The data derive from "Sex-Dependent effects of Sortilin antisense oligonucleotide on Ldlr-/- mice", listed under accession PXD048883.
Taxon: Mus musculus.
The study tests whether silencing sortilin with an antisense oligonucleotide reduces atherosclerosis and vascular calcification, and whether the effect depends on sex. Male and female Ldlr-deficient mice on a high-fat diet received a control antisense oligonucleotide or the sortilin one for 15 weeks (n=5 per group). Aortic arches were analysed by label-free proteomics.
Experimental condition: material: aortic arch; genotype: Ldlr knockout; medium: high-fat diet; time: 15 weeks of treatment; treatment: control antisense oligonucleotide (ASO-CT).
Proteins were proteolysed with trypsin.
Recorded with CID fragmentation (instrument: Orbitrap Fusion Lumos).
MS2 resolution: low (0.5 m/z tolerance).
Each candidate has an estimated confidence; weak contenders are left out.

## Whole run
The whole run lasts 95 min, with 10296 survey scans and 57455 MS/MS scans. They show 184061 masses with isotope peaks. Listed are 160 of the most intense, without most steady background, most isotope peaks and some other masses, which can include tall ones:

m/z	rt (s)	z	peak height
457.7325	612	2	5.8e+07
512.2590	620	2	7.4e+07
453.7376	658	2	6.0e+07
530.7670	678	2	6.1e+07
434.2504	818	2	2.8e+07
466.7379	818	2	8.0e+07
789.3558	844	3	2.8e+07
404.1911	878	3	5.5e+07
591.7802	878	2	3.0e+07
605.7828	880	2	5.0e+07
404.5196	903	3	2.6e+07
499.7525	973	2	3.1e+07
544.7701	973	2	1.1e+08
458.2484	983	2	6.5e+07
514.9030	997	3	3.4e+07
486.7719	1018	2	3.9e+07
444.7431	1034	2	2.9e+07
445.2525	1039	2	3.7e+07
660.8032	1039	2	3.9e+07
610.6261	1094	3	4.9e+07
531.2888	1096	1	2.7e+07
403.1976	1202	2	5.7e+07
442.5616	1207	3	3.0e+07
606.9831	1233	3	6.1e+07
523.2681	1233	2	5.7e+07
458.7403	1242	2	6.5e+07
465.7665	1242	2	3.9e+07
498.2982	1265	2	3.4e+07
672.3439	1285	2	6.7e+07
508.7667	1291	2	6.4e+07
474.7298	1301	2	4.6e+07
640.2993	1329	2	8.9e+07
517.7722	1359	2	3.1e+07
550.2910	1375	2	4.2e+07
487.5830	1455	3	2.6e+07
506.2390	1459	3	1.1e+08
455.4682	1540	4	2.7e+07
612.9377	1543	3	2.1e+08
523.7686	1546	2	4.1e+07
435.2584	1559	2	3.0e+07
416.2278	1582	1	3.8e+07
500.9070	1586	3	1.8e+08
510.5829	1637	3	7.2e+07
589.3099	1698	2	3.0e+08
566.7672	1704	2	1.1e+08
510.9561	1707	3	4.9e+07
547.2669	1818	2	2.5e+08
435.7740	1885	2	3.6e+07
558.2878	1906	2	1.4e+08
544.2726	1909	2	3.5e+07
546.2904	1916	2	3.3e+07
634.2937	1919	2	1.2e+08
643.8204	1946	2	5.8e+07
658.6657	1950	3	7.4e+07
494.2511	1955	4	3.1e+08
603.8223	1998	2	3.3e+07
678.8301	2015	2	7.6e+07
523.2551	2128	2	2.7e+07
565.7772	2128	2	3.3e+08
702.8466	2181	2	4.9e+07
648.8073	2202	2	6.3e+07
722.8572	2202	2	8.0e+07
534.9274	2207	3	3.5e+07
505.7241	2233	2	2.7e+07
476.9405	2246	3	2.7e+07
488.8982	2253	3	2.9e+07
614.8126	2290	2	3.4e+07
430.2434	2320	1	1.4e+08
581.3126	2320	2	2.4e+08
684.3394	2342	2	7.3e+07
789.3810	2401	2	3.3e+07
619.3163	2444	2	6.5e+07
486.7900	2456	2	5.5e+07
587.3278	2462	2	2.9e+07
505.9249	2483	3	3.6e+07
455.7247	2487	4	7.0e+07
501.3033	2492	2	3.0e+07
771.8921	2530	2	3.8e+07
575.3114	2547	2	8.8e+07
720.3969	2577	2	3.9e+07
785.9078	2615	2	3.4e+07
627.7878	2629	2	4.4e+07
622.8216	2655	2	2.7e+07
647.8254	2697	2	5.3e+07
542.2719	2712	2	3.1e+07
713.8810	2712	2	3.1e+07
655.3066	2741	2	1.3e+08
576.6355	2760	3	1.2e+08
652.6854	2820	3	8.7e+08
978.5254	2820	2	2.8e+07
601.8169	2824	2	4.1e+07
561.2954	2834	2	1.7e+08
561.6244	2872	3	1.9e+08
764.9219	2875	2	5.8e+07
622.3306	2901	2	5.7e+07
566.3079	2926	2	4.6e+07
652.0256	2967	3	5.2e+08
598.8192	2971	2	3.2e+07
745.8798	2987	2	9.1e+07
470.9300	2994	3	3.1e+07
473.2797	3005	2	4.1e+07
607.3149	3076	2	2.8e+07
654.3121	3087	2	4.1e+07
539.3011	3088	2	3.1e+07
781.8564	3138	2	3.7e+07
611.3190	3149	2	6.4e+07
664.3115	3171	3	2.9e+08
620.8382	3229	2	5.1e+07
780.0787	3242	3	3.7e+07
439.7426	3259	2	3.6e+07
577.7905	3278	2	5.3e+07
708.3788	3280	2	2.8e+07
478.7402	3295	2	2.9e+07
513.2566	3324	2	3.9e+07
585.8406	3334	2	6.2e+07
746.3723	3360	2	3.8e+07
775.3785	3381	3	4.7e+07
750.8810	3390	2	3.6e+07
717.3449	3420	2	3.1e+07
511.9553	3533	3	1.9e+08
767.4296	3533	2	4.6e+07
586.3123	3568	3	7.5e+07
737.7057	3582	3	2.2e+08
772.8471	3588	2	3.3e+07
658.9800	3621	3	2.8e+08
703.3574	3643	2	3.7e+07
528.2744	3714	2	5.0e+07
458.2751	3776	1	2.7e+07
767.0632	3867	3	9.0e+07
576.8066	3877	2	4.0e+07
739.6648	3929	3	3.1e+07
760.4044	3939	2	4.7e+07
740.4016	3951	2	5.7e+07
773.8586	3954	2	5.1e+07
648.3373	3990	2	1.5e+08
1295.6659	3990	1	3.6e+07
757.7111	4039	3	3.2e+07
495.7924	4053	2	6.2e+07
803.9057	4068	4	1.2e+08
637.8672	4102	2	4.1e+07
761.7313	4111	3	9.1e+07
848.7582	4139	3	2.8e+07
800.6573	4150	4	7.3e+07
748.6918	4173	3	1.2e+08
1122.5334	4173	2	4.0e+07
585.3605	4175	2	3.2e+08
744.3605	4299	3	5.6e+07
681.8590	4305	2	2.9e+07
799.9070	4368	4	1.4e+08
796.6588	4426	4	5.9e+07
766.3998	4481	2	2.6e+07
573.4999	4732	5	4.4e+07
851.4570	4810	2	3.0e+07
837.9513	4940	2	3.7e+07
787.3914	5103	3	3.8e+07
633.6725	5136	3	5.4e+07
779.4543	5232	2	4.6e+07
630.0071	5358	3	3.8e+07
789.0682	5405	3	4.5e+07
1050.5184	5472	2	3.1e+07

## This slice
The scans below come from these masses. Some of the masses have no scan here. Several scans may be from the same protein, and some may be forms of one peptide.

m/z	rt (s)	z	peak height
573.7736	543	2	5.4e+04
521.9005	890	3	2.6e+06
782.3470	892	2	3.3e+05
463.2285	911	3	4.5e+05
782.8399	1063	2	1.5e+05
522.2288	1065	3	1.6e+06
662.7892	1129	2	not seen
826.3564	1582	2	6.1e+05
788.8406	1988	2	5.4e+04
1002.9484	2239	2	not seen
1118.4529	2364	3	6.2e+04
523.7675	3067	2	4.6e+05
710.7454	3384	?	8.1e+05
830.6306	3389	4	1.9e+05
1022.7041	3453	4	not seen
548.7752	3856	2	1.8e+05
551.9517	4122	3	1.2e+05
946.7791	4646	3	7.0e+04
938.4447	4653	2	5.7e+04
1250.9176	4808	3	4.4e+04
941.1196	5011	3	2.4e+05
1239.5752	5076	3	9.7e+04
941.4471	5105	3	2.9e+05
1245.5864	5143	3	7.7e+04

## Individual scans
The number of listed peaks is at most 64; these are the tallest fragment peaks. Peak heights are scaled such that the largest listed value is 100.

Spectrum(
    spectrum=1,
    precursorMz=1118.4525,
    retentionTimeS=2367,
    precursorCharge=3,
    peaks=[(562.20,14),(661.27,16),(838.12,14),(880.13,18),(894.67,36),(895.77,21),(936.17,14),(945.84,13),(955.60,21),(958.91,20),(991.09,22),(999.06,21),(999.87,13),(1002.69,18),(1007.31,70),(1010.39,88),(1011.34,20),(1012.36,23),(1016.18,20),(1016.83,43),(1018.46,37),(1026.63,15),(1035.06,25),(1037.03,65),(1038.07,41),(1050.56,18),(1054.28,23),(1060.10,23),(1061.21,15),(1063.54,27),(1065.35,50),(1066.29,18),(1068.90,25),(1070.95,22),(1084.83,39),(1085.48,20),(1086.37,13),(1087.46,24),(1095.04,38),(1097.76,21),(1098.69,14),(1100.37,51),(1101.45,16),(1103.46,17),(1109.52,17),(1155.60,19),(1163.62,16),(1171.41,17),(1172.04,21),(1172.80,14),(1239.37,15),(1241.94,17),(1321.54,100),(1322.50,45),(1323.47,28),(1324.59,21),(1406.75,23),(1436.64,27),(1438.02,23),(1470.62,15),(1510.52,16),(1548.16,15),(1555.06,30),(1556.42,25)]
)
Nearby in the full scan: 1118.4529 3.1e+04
Plausible peptides: unknown

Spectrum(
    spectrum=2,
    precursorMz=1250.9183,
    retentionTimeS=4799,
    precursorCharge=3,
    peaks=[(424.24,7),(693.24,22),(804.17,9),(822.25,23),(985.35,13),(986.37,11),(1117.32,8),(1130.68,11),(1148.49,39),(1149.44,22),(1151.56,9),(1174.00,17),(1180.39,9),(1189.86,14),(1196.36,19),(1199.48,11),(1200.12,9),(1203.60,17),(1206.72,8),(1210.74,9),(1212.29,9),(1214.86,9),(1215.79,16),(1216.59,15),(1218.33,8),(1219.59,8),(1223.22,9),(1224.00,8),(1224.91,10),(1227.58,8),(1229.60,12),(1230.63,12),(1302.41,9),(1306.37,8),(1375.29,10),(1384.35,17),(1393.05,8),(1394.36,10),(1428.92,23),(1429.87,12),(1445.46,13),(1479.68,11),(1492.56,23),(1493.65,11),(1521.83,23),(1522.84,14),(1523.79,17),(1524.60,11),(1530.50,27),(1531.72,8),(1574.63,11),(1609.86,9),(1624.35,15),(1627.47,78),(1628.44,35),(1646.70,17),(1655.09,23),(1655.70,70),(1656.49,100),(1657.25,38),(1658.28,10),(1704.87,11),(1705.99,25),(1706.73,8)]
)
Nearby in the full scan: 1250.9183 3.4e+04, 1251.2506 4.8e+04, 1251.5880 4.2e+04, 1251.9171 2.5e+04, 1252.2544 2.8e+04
Plausible peptides:
#1 AVATVGPISVAM(ox)DASHPSLQFYSSGIYYEPN(deam)C(cam)SSK [moderate]
Source protein: Procathepsin L (Ctsl, P06797), if the peptide is right
Fragment annotation: 424.24 = b5-H2O, 693.24 = y6, 822.25 = y7, 985.35 = y8, 1148.49 = y9, 1149.44 = y9+i, 1174.00 = b23²⁺ or y20-H2O²⁺, 1210.74 = b13-H2O, 1227.58 = y34³⁺, 1302.41 = b26²⁺, 1393.05 = y24²⁺, 1428.92 = y25²⁺, 1492.56 = y13, 1493.65 = y13+i, 1521.83 = y27²⁺, 1523.79 = b16, 1524.60 = b16+i, 1655.09 = y30²⁺, 1655.70 = y14, 1704.87 = y31²⁺, 1706.73 = b32-H2O²⁺

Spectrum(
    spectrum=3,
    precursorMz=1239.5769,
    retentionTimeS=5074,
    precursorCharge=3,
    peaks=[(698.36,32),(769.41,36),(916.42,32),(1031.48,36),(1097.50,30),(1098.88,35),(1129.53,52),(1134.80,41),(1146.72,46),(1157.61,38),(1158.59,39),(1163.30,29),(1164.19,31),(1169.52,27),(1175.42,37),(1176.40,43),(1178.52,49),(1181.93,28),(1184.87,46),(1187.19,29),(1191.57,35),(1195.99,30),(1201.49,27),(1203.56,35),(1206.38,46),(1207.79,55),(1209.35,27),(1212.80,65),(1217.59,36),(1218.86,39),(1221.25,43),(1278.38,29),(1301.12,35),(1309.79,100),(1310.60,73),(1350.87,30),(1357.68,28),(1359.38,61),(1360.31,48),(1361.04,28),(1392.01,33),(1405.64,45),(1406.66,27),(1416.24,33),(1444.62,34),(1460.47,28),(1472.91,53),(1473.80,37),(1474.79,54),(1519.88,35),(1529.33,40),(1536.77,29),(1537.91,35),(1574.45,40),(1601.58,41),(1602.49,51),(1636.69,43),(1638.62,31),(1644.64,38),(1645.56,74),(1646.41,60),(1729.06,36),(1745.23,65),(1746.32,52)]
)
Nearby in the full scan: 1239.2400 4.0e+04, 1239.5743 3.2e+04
Plausible peptides:
#1 LISLSEQNLVDCSHAQGNQGCNGGLM(ox)DFAFQYIK [very high]
Source protein: Procathepsin L (Ctsl, P06797)
Fragment annotation: 698.36 = y5, 769.41 = y6, 916.42 = y7, 1031.48 = y8, 1097.50 = b10, 1178.52 = y9, 1184.87 = b23²⁺, 1201.49 = y22²⁺, 1405.64 = y12, 1406.66 = y12+i, 1474.79 = b28²⁺, 1519.88 = y13, 1537.91 = y28²⁺, 1602.49 = y29²⁺, 1645.56 = y30²⁺

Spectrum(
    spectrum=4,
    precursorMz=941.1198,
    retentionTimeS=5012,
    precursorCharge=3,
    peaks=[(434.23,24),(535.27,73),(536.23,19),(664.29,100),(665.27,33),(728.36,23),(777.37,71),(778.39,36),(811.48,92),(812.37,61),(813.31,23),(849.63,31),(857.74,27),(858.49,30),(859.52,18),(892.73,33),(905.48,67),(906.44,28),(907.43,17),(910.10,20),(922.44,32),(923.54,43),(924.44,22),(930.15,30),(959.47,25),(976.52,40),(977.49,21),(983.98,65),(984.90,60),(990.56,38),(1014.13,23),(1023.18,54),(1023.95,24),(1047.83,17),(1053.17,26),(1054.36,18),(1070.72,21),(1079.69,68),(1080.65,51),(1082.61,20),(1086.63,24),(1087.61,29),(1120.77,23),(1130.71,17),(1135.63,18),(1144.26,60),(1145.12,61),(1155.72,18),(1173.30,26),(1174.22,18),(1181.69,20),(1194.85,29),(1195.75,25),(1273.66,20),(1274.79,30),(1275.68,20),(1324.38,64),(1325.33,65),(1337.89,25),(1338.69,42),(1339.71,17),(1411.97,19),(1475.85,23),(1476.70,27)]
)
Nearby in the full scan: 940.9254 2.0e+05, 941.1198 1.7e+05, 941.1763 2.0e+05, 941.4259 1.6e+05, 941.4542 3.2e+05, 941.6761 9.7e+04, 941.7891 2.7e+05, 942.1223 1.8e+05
Plausible peptides:
#1 SSILLDVKPWDDETDMAQLETC(cam)VR [high]
Source protein: Elongation factor 1-delta (Eef1d, P57776)
Fragment annotation: 434.23 = y3, 535.27 = y4, 536.23 = y4+i, 664.29 = y5, 665.27 = y5+i, 728.36 = b7, 777.37 = y6, 778.39 = y6+i, 905.48 = y7, 906.44 = y7+i, 923.54 = b16²⁺, 976.52 = y8, 977.49 = y8+i, 1014.13 = b18-H2O²⁺, 1023.18 = b18²⁺, 1047.83 = y17²⁺, 1070.72 = b19-H2O²⁺, 1079.69 = b19²⁺, 1144.26 = b20²⁺, 1194.85 = b21²⁺, 1274.79 = b22²⁺, 1324.38 = y22²⁺ or b23²⁺

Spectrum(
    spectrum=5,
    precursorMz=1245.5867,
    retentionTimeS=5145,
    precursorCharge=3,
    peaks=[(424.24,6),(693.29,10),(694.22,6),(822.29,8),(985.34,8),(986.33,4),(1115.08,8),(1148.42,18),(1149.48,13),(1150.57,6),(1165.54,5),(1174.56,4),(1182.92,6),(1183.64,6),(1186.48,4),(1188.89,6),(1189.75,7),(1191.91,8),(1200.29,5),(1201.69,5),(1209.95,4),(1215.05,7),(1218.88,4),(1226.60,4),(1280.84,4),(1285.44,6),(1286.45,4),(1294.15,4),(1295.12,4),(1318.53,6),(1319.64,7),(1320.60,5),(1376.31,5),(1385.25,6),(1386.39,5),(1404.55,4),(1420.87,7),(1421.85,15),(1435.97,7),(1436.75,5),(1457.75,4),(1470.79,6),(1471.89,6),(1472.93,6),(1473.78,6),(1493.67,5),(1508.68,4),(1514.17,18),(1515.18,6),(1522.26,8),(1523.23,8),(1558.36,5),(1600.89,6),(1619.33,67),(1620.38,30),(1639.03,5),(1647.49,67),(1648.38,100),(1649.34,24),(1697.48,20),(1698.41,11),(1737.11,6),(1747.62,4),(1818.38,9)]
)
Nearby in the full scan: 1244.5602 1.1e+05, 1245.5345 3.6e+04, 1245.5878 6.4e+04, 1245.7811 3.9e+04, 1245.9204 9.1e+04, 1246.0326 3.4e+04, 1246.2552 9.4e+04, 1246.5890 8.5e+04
Plausible peptides:
#1 AVATVGPISVAMDASHPSLQFYSSGIYYEPN(deam)C(cam)SSK [moderate]
Source protein: Procathepsin L (Ctsl, P06797), if the peptide is right
Fragment annotation: 424.24 = b5-H2O, 693.29 = y6, 694.22 = y6+i, 822.29 = y7, 985.34 = y8, 986.33 = y8+i, 1148.42 = y9, 1149.48 = y9+i, 1226.60 = y21²⁺, 1294.15 = b26²⁺, 1318.53 = y11, 1319.64 = y23²⁺, 1385.25 = y24²⁺, 1420.87 = y25²⁺, 1647.49 = y30²⁺

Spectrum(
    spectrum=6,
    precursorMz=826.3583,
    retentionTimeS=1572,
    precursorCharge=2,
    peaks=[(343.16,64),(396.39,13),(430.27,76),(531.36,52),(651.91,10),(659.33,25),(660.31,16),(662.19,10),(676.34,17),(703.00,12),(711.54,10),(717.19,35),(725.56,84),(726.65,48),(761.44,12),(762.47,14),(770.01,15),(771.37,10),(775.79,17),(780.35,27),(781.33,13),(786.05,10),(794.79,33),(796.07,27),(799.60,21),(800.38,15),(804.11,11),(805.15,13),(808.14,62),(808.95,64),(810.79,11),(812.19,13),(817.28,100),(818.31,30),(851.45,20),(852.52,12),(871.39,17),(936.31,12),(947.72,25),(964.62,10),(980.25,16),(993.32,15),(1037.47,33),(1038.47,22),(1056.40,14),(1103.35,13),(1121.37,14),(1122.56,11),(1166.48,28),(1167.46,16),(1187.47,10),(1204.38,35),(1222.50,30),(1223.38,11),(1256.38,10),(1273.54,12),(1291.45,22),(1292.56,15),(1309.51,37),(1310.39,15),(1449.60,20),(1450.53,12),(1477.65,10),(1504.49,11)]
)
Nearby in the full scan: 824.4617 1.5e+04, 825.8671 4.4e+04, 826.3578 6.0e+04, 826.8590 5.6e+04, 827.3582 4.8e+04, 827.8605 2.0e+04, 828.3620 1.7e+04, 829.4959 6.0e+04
Plausible peptides:
#1 AEVGQEGEAGQFDGEK via the M+1 peak [low]
#2 AEVGQEGEAGQ(deam)FDGEK [very low]
Deamidation and a 13C precursor both add about 1 Da.
Source protein: A-kinase anchor protein 12 (Akap12, Q9WTQ5), if the peptide is right
Fragment annotation under the best match: 676.34 = y13²⁺, 780.35 = y7, 781.33 = y7+i, 817.28 = precursor-H2O²⁺, 851.45 = y8, 852.52 = y8+i, 871.39 = b9, 980.25 = y9, 1037.47 = y10, 1056.40 = b11, 1166.48 = y11, 1167.46 = y11+i, 1504.49 = b15

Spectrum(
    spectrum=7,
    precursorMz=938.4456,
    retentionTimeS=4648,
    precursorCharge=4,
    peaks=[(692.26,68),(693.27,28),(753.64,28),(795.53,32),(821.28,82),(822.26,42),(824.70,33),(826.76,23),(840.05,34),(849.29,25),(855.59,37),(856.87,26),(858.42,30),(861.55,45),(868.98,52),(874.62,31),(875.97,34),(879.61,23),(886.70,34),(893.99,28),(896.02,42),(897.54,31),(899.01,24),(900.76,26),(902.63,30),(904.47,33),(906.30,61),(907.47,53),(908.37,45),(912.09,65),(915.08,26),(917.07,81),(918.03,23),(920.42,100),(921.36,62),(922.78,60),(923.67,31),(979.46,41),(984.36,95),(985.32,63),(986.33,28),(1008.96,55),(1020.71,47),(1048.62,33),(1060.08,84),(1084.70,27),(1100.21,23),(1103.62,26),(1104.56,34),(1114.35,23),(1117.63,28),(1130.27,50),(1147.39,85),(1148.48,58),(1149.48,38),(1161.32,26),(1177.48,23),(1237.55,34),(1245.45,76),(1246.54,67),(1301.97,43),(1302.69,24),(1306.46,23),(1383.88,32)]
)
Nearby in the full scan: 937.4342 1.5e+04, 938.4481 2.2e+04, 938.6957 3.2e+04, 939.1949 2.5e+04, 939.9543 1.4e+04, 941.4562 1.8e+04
Plausible peptides:
#1 AVATVGPISVAM(ox)DASHPSLQFYSSGIYYEPNC(cam)SSK via the M+1 peak [moderate]
#2 AVATVGP(ox)ISVAMDASHPSLQFYSSGIYYEPNC(cam)SSK via the M+1 peak [very low]
Too few site-determining ions to place the modification firmly.
Source protein: Procathepsin L (Ctsl, P06797)
Fragment annotation under the best match: 692.26 = y6, 693.27 = y6+i, 821.28 = y7, 822.26 = y7+i, 984.36 = y8, 985.32 = y8+i, 1048.62 = b21²⁺, 1084.70 = y29³⁺, 1103.62 = y30³⁺, 1114.35 = y19²⁺, 1130.27 = b22²⁺, 1147.39 = y9, 1148.48 = y9+i, 1383.88 = b27²⁺

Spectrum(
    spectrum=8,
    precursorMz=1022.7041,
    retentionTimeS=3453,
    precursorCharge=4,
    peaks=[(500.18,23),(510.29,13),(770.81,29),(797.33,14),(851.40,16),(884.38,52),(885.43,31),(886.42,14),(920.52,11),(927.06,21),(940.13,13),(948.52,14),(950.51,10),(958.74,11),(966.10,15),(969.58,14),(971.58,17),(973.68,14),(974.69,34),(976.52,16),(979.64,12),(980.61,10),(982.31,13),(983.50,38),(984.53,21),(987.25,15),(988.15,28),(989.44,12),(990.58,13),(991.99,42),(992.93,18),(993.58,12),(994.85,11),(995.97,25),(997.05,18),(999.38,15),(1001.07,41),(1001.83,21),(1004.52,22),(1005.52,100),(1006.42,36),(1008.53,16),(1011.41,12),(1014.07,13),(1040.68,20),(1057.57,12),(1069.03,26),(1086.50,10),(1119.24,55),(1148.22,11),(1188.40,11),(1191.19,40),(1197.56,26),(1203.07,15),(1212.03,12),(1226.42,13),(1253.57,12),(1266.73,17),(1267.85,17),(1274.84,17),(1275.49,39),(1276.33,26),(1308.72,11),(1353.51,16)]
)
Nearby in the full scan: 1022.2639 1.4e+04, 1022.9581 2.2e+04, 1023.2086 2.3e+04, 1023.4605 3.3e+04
Plausible peptides:
#1 EADALPASTQEQDQAHGSSSPEPAGSPSEGEGVSTWESFK [high]
Source protein: A-kinase anchor protein 12 (Akap12, Q9WTQ5)
Fragment annotation: 500.18 = b5, 510.29 = y4, 797.33 = y6, 884.38 = y7, 885.43 = y7+i, 983.50 = y8, 1040.68 = y9, 1119.24 = b22²⁺, 1203.07 = b24²⁺, 1226.42 = y11, 1275.49 = b26²⁺

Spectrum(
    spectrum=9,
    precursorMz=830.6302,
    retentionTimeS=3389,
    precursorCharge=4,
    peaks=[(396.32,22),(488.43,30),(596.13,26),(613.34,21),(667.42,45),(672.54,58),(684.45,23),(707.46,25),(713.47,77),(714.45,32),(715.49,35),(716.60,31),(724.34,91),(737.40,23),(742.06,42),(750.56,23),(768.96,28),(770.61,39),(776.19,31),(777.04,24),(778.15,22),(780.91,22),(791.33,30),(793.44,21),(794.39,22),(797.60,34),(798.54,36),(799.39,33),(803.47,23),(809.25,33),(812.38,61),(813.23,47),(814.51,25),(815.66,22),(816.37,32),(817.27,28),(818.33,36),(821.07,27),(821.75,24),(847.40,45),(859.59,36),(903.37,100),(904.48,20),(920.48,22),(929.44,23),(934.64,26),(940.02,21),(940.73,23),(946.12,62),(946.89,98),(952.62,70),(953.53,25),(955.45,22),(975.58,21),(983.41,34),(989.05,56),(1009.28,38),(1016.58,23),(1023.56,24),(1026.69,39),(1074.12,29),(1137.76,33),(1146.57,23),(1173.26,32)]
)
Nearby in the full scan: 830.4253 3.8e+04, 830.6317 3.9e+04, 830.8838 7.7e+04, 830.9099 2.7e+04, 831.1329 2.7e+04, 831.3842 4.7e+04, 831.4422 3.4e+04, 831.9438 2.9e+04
Plausible peptides:
#1 ELLQEEEEEEEEEDILSRDPSPEPPSHK [high]
Source protein: Prolyl 3-hydroxylase 3 (P3h3, Q8CG70)
Fragment annotation: 396.32 = y7²⁺, 488.43 = y9²⁺, 613.34 = b5, 780.91 = y14²⁺, 791.33 = y7, 903.37 = y23³⁺, 975.58 = y9, 989.05 = y25³⁺, 1026.69 = y26³⁺, 1173.26 = b19²⁺

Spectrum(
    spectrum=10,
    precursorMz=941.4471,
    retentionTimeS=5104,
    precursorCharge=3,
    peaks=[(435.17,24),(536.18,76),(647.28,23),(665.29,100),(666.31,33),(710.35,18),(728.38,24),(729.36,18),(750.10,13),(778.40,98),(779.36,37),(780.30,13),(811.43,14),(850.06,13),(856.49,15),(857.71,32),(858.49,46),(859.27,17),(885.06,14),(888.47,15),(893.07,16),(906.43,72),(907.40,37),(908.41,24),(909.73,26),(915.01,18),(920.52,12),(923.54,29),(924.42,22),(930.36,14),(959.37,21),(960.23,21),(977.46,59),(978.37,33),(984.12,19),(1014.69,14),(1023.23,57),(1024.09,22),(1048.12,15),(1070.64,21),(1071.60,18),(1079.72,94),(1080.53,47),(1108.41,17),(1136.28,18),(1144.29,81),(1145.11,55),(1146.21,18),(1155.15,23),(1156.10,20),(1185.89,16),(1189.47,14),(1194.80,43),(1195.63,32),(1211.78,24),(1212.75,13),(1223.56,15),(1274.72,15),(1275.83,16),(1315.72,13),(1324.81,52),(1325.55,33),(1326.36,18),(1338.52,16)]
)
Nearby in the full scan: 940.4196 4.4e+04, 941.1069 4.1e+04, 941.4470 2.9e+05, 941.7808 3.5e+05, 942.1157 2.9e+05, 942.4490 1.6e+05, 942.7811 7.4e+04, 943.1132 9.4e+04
Relative to scan 4, this peptide measures about 0.98 Da heavier. The peaks in common include scan 4's b7, b16²⁺, b18²⁺, b19²⁺, b20²⁺, b21²⁺, b22²⁺ and y17²⁺.
Plausible peptides:
#1 SSILLDVKPWDDETDMAQLETC(cam)VR(cit) [moderate]
Source protein: Elongation factor 1-delta (Eef1d, P57776), if the peptide is right
Fragment annotation: 435.17 = y3, 536.18 = y4, 647.28 = y5-H2O, 665.29 = y5, 666.31 = y5+i, 710.35 = b7-H2O, 728.38 = b7, 750.10 = b13²⁺, 778.40 = y6, 779.36 = y6+i, 856.49 = b8, 857.71 = b15²⁺, 906.43 = y7, 907.40 = y7+i, 923.54 = b16²⁺, 959.37 = b17²⁺ or y8-H2O, 977.46 = y8, 978.37 = y8+i, 984.12 = y16²⁺, 1023.23 = b18²⁺, 1048.12 = y17²⁺, 1070.64 = b19-H2O²⁺, 1079.72 = b19²⁺, 1108.41 = y9, 1144.29 = b20²⁺, 1155.15 = y19²⁺, 1194.80 = b21²⁺, 1211.78 = y20²⁺, 1223.56 = y10, 1274.72 = b22²⁺, 1324.81 = y22²⁺

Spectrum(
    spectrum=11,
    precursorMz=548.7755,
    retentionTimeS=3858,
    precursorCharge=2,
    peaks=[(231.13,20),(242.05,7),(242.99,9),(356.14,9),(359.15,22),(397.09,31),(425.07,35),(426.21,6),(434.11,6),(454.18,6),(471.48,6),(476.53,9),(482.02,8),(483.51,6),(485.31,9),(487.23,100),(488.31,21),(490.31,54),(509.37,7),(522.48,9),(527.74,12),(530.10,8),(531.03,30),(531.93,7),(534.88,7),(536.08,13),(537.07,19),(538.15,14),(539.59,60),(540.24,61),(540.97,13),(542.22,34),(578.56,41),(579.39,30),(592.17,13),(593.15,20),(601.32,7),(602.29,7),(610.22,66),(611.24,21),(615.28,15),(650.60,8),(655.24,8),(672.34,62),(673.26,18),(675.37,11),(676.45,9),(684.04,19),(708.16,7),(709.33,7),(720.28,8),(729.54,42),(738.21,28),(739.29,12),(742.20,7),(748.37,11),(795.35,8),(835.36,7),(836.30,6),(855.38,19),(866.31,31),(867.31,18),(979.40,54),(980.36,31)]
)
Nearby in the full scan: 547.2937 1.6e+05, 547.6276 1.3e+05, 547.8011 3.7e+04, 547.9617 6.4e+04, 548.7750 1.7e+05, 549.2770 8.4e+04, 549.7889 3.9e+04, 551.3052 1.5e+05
Plausible peptides:
#1 GFGYGQGAGALV [very high]
Source protein: Cysteine and glycine-rich protein 2 (Csrp2, P97314)
Fragment annotation: 231.13 = y2, 359.15 = y4, 397.09 = a4, 425.07 = b4, 426.21 = b4+i, 454.18 = a5, 482.02 = b5, 487.23 = y6, 488.31 = y6+i, 539.59 = precursor-H2O²⁺, 592.17 = b6-H2O, 593.15 = b6-NH3, 610.22 = b6, 611.24 = b6+i, 615.28 = y7, 655.24 = y8-NH3, 672.34 = y8, 673.26 = y8+i, 720.28 = b8-H2O, 738.21 = b8, 739.29 = b8+i, 795.35 = b9, 835.36 = y9, 866.31 = b10, 867.31 = b10+i, 979.40 = b11, 980.36 = b11+i

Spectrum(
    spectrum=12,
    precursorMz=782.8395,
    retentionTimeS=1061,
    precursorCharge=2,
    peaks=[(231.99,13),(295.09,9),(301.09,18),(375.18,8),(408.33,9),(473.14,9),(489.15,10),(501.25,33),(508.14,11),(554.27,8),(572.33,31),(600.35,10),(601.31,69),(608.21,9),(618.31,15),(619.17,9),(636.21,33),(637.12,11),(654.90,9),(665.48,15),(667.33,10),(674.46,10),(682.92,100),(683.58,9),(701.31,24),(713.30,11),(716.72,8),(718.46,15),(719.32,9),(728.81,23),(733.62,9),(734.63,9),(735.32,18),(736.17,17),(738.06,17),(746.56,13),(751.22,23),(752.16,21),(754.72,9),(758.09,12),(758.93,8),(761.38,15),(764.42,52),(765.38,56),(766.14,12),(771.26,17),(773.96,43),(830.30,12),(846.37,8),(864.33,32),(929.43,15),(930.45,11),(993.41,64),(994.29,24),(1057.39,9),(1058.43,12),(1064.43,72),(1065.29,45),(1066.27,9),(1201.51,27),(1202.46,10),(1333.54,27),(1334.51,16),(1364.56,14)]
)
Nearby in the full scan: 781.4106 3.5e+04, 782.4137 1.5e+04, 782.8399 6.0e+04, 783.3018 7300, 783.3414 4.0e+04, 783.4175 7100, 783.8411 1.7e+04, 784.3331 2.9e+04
Plausible peptides:
#1 TVYHAEEVQ(deam)C(cam)DGR [high]
Source protein: Cysteine and glycine-rich protein 2 (Csrp2, P97314)
Fragment annotation: 231.99 = y2, 489.15 = y4-H2O, 501.25 = b4, 554.27 = b5-H2O, 572.33 = b5, 601.31 = y10²⁺, 636.21 = y5, 637.12 = y5+i, 682.92 = y11²⁺, 701.31 = b6, 735.32 = y6, 773.96 = precursor-H2O²⁺, 830.30 = b7, 846.37 = y7-H2O, 864.33 = y7, 929.43 = b8, 930.45 = b8+i, 993.41 = y8, 994.29 = y8+i, 1058.43 = b9, 1064.43 = y9, 1065.29 = y9+i, 1201.51 = y10, 1202.46 = y10+i, 1333.54 = b11, 1334.51 = b11+i, 1364.56 = y11

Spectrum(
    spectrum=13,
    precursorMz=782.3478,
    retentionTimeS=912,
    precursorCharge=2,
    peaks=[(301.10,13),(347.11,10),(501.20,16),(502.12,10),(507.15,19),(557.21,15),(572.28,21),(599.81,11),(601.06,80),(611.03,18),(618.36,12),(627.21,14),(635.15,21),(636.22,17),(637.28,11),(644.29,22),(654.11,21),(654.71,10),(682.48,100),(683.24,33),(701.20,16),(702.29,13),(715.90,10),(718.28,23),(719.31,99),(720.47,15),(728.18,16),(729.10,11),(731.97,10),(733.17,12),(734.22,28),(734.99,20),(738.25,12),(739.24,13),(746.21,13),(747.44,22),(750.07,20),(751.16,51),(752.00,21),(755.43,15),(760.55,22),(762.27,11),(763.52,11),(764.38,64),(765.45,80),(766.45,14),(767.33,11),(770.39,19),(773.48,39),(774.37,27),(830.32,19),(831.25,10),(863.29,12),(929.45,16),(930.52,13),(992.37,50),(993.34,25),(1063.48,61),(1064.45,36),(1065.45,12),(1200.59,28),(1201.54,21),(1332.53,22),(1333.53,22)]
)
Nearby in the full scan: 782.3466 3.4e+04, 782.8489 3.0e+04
Relative to scan 12, the neutral mass is about 0.98 Da lighter. Shared peaks include scan 12's b4, b5, b6, b7, b8, y10²⁺ and y11²⁺.
Plausible peptides:
#1 TVYHAEEVQC(cam)DGR [very high]
Source protein: Cysteine and glycine-rich protein 2 (Csrp2, P97314)
Fragment annotation: 347.11 = y3, 501.20 = b4, 507.15 = y4, 572.28 = b5, 601.06 = y10²⁺, 635.15 = y5, 682.48 = y11²⁺, 701.20 = b6, 731.97 = y12²⁺, 734.22 = y6, 773.48 = precursor-H2O²⁺, 830.32 = b7, 831.25 = b7+i, 863.29 = y7, 929.45 = b8, 992.37 = y8, 993.34 = y8+i, 1063.48 = y9, 1064.45 = y9+i, 1200.59 = y10, 1201.54 = y10+i, 1332.53 = b11, 1333.53 = b11+i

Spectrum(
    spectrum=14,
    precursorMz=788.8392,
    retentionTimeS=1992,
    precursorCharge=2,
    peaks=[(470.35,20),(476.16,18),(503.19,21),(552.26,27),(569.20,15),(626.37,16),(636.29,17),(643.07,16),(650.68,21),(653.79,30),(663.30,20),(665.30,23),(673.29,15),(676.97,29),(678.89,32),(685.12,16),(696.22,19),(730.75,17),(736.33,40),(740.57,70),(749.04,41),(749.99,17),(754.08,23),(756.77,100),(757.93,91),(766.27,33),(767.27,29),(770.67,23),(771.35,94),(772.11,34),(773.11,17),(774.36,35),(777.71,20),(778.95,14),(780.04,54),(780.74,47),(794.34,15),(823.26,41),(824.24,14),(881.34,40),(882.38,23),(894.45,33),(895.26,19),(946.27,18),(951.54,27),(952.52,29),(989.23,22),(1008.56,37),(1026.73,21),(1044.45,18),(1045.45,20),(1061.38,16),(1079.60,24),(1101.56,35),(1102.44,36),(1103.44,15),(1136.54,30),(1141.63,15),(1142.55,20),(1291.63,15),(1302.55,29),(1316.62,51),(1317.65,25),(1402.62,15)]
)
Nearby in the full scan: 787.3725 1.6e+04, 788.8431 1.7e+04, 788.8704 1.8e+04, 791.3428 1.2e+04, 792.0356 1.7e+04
Plausible peptides:
#1 GYGYGQGAGTLN(deam)M(ox)DR [high]
Source protein: Cysteine and glycine-rich protein 2 (Csrp2, P97314)
Fragment annotation: 476.16 = y9²⁺, 552.26 = y4, 626.37 = b6, 665.30 = y5, 678.89 = y13²⁺, 736.33 = b8-H2O, 766.27 = y6, 780.04 = precursor-H2O²⁺, 794.34 = b9-NH3, 823.26 = y7, 824.24 = y7+i, 894.45 = y8, 895.26 = y8+i, 951.54 = y9, 1061.38 = y10-H2O, 1079.60 = y10, 1136.54 = y11, 1402.62 = b14

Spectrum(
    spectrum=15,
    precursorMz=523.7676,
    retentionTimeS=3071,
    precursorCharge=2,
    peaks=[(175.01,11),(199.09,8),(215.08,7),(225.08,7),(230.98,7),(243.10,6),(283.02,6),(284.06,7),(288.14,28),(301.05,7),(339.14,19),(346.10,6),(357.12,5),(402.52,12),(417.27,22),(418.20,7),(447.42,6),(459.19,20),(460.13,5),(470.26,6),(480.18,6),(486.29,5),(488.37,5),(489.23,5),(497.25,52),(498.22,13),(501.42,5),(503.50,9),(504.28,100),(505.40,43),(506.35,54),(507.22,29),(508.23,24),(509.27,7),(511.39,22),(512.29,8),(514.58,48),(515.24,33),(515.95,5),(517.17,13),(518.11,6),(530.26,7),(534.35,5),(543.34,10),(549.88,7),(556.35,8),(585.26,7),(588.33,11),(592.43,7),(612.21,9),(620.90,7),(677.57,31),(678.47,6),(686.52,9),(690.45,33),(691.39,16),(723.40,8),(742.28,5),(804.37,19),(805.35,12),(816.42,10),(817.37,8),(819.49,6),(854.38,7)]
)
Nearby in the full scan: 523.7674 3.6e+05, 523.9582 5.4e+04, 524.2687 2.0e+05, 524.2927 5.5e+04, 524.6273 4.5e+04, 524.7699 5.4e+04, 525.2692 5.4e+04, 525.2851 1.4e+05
Plausible peptides:
#1 ELNWSELR [very high]
Source protein: Glycerol-3-phosphate dehydrogenase, mitochondrial (Gpd2, Q64521)
Fragment annotation: 175.01 = y1, 215.08 = a2, 225.08 = b2-H2O, 243.10 = b2, 288.14 = y2, 339.14 = b3-H2O, 357.12 = b3, 417.27 = y3, 418.20 = y3+i, 459.19 = y7²⁺, 486.29 = y4-H2O, 504.28 = y4, 505.40 = y4+i, 514.58 = precursor-H2O²⁺, 543.34 = b4, 612.21 = b5-H2O, 690.45 = y5, 691.39 = y5+i, 742.28 = b6-NH3, 804.37 = y6, 805.35 = y6+i, 854.38 = b7-H2O

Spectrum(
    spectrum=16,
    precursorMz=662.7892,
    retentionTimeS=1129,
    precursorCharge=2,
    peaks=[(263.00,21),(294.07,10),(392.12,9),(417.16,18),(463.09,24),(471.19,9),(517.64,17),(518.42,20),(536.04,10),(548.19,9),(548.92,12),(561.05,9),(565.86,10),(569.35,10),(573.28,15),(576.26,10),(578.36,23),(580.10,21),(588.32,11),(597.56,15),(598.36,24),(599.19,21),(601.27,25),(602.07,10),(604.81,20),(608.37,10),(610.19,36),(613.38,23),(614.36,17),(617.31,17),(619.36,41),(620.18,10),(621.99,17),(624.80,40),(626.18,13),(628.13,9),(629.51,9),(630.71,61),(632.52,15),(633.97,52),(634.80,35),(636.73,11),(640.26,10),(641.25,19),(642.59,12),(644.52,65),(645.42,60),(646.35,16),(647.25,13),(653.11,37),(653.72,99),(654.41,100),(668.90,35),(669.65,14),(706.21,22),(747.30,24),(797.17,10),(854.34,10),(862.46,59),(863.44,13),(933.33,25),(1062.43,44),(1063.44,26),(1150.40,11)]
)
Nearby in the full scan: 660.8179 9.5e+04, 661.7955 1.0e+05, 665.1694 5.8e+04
Plausible peptides:
#1 DM(ox)EADQTTLER [very high]
Source protein: ATP-binding cassette sub-family C member 9 (Abcc9, P70170)
Fragment annotation: 263.00 = b2, 392.12 = b3, 417.16 = y3, 463.09 = b4, 518.42 = y4, 601.27 = y5-H2O, 602.07 = y5-H2O+i, 619.36 = y5, 620.18 = y5+i, 653.72 = precursor-H2O²⁺, 706.21 = b6, 747.30 = y6, 862.46 = y7, 863.44 = y7+i, 933.33 = y8, 1062.43 = y9, 1063.44 = y9+i, 1150.40 = b10

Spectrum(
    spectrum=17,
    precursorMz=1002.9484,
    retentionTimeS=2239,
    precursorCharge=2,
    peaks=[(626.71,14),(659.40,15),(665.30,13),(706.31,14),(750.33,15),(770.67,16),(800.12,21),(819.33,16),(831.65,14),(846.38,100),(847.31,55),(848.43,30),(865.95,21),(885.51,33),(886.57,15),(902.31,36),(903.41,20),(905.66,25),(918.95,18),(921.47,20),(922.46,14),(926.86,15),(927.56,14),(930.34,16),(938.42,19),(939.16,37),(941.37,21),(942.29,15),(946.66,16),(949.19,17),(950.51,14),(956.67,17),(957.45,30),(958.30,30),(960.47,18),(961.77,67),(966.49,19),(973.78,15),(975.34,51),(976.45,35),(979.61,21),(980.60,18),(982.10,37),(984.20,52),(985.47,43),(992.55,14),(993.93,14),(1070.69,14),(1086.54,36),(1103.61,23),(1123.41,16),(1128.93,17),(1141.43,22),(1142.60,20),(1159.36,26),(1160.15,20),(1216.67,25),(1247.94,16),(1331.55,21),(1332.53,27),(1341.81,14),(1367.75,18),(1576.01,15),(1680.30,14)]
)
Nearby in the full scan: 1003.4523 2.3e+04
Plausible peptides:
#1 AQTEEDDLQEPKGDLTES [very high]
Source protein: A-kinase anchor protein 12 (Akap12, Q9WTQ5)
Fragment annotation: 846.38 = y8, 847.31 = y8+i, 902.31 = b8, 903.41 = b8+i, 957.45 = y9-H2O, 975.34 = y9, 976.45 = y9+i, 993.93 = precursor-H2O²⁺, 1103.61 = y10, 1141.43 = b10-H2O, 1159.36 = b10, 1216.67 = y11, 1331.55 = y12

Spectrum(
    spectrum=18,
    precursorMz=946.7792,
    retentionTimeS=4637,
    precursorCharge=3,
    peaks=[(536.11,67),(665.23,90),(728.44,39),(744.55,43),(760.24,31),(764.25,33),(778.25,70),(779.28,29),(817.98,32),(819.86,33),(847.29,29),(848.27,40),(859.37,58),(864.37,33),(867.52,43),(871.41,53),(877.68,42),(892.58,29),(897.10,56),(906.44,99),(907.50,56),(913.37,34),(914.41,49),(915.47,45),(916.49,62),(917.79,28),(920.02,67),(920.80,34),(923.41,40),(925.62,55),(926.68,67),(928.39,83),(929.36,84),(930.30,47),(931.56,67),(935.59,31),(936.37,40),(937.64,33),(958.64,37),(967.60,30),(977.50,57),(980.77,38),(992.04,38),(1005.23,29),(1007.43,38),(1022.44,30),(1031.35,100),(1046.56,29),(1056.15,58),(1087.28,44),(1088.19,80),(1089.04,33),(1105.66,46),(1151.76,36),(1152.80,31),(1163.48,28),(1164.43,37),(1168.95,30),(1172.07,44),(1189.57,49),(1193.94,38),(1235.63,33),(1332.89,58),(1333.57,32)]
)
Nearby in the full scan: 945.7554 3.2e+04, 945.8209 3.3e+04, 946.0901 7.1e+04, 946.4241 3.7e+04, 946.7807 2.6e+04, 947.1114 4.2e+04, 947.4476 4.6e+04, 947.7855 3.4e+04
Plausible peptides:
#1 SSILLDVKPWDDETDM(ox)AQLETC(cam)VR(cit) [very low]
#2 SSILLDVKPWDDETDM(ox)AQ(deam)LETC(cam)VR [very low]
Too few site-determining ions to place the modification firmly.
Source protein: Elongation factor 1-delta (Eef1d, P57776), if the peptide is right
Fragment annotation under the best match: 536.11 = y4, 665.23 = y5, 728.44 = b7, 778.25 = y6, 779.28 = y6+i, 906.44 = y7, 907.50 = y7+i, 917.79 = y23³⁺, 931.56 = b16²⁺, 977.50 = y8, 992.04 = y16²⁺, 1022.44 = b18-NH3²⁺ or b18-H2O²⁺, 1056.15 = y17²⁺, 1105.66 = y18²⁺, 1163.48 = y19²⁺, 1332.89 = y22²⁺

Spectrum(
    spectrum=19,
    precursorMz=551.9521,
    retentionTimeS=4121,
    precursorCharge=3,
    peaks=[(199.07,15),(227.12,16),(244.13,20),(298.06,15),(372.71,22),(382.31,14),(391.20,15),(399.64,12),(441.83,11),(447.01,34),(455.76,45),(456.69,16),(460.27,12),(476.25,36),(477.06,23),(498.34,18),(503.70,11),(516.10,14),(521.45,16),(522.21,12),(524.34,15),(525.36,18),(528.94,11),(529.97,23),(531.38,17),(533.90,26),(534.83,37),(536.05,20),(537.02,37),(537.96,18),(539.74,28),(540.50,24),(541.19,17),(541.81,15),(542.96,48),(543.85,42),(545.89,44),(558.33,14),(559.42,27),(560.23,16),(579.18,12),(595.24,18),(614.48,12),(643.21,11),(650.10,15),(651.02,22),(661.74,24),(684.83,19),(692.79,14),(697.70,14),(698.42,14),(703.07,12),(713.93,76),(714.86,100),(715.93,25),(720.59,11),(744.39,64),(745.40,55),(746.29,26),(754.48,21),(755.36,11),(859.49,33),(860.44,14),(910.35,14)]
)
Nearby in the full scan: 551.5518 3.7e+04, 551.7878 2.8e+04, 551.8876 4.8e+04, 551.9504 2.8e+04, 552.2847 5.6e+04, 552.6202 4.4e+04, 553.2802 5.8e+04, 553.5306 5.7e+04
Plausible peptides:
#1 QDHLTWEWNLAIK [very high]
Source protein: Rho GDP-dissociation inhibitor 2 (Arhgdib, Q61599)
Fragment annotation: 244.13 = b2, 372.71 = y6²⁺, 391.20 = b6²⁺, 455.76 = b7²⁺, 476.25 = b4-H2O, 545.89 = precursor-H2O³⁺, 558.33 = y5, 595.24 = b5, 744.39 = y6, 754.48 = b12²⁺ or y12-H2O²⁺, 910.35 = b7

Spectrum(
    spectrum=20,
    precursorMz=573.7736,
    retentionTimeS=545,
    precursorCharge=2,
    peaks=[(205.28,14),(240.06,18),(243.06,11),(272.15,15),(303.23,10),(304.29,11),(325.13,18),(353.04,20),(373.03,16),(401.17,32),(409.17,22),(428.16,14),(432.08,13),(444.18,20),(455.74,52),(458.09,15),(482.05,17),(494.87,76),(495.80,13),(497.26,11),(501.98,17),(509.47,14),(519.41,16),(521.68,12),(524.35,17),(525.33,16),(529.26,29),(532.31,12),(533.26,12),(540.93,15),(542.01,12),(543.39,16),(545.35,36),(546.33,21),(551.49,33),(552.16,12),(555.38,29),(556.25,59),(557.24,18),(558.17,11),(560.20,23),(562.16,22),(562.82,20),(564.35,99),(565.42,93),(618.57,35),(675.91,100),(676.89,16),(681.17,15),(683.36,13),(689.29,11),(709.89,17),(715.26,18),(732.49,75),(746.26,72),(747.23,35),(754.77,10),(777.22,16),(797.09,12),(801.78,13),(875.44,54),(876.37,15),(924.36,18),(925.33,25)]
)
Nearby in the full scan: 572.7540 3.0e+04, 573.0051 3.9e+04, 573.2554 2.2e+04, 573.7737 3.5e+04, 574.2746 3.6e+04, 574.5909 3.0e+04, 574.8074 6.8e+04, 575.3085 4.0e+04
Plausible peptides:
#1 SAIEGEQEQR [very high]
Source protein: Prolyl 3-hydroxylase 3 (P3h3, Q8CG70)
Fragment annotation: 272.15 = b3, 303.23 = y2, 401.17 = b4, 432.08 = y3, 458.09 = b5, 494.87 = y8²⁺, 560.20 = y4, 564.35 = precursor-H2O²⁺, 689.29 = y5, 715.26 = b7, 746.26 = y6, 747.23 = y6+i, 875.44 = y7, 876.37 = y7+i

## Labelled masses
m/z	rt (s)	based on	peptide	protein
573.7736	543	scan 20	SAIEGEQEQR	P3h3
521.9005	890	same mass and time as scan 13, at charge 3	TVYHAEEVQC(cam)DGR	Csrp2
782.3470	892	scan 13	TVYHAEEVQC(cam)DGR	Csrp2
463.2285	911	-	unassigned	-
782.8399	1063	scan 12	TVYHAEEVQ(deam)C(cam)DGR	Csrp2
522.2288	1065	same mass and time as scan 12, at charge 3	TVYHAEEVQ(deam)C(cam)DGR	Csrp2
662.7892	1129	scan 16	DM(ox)EADQTTLER	Abcc9
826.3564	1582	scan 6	AEVGQEGEAGQFDGEK via the M+1 peak (only a guess)	Akap12, if the peptide is right
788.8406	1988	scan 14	GYGYGQGAGTLN(deam)M(ox)DR	Csrp2
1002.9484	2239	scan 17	AQTEEDDLQEPKGDLTES	Akap12
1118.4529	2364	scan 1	unassigned	-
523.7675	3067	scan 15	ELNWSELR	Gpd2
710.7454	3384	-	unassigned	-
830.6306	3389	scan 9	ELLQEEEEEEEEEDILSRDPSPEPPSHK	P3h3
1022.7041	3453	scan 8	EADALPASTQEQDQAHGSSSPEPAGSPSEGEGVSTWESFK	Akap12
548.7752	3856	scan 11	GFGYGQGAGALV	Csrp2
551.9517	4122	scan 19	QDHLTWEWNLAIK	Arhgdib
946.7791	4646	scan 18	SSILLDVKPWDDETDM(ox)AQLETC(cam)VR(cit) (only a guess)	Eef1d, if the peptide is right
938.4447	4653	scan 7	AVATVGPISVAM(ox)DASHPSLQFYSSGIYYEPNC(cam)SSK via the M+1 peak (site uncertain)	Ctsl
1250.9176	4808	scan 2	AVATVGPISVAM(ox)DASHPSLQFYSSGIYYEPN(deam)C(cam)SSK (uncertain)	Ctsl, if the peptide is right
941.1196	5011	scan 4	SSILLDVKPWDDETDMAQLETC(cam)VR	Eef1d
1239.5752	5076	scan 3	LISLSEQNLVDCSHAQGNQGCNGGLM(ox)DFAFQYIK	Ctsl
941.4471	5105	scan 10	SSILLDVKPWDDETDMAQLETC(cam)VR(cit) (uncertain)	Eef1d, if the peptide is right
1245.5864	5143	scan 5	AVATVGPISVAMDASHPSLQFYSSGIYYEPN(deam)C(cam)SSK (uncertain)	Ctsl, if the peptide is right

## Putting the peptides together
- Scans 3 and 7: 2 peptides of Procathepsin L (Ctsl, P06797). These scans cover residues 158-191 and 238-272 of its 334 residues. Scans 2 and 5 may belong here too.
- Scans 8 and 17: 2 peptides of A-kinase anchor protein 12 (Akap12, Q9WTQ5). These scans cover residues 708-747 and 1667-1684 of its 1684 residues. Scan 6 may belong here too.
- Scans 9 and 20: 2 peptides of Prolyl 3-hydroxylase 3 (P3h3, Q8CG70). These scans cover residues 563-572 and 685-712 of its 732 residues.
- Scans 11, 12, 13 and 14: 3 peptides of Cysteine and glycine-rich protein 2 (Csrp2, P97314). These scans cover residues 16-28, 70-84 and 179-190 of its 193 residues.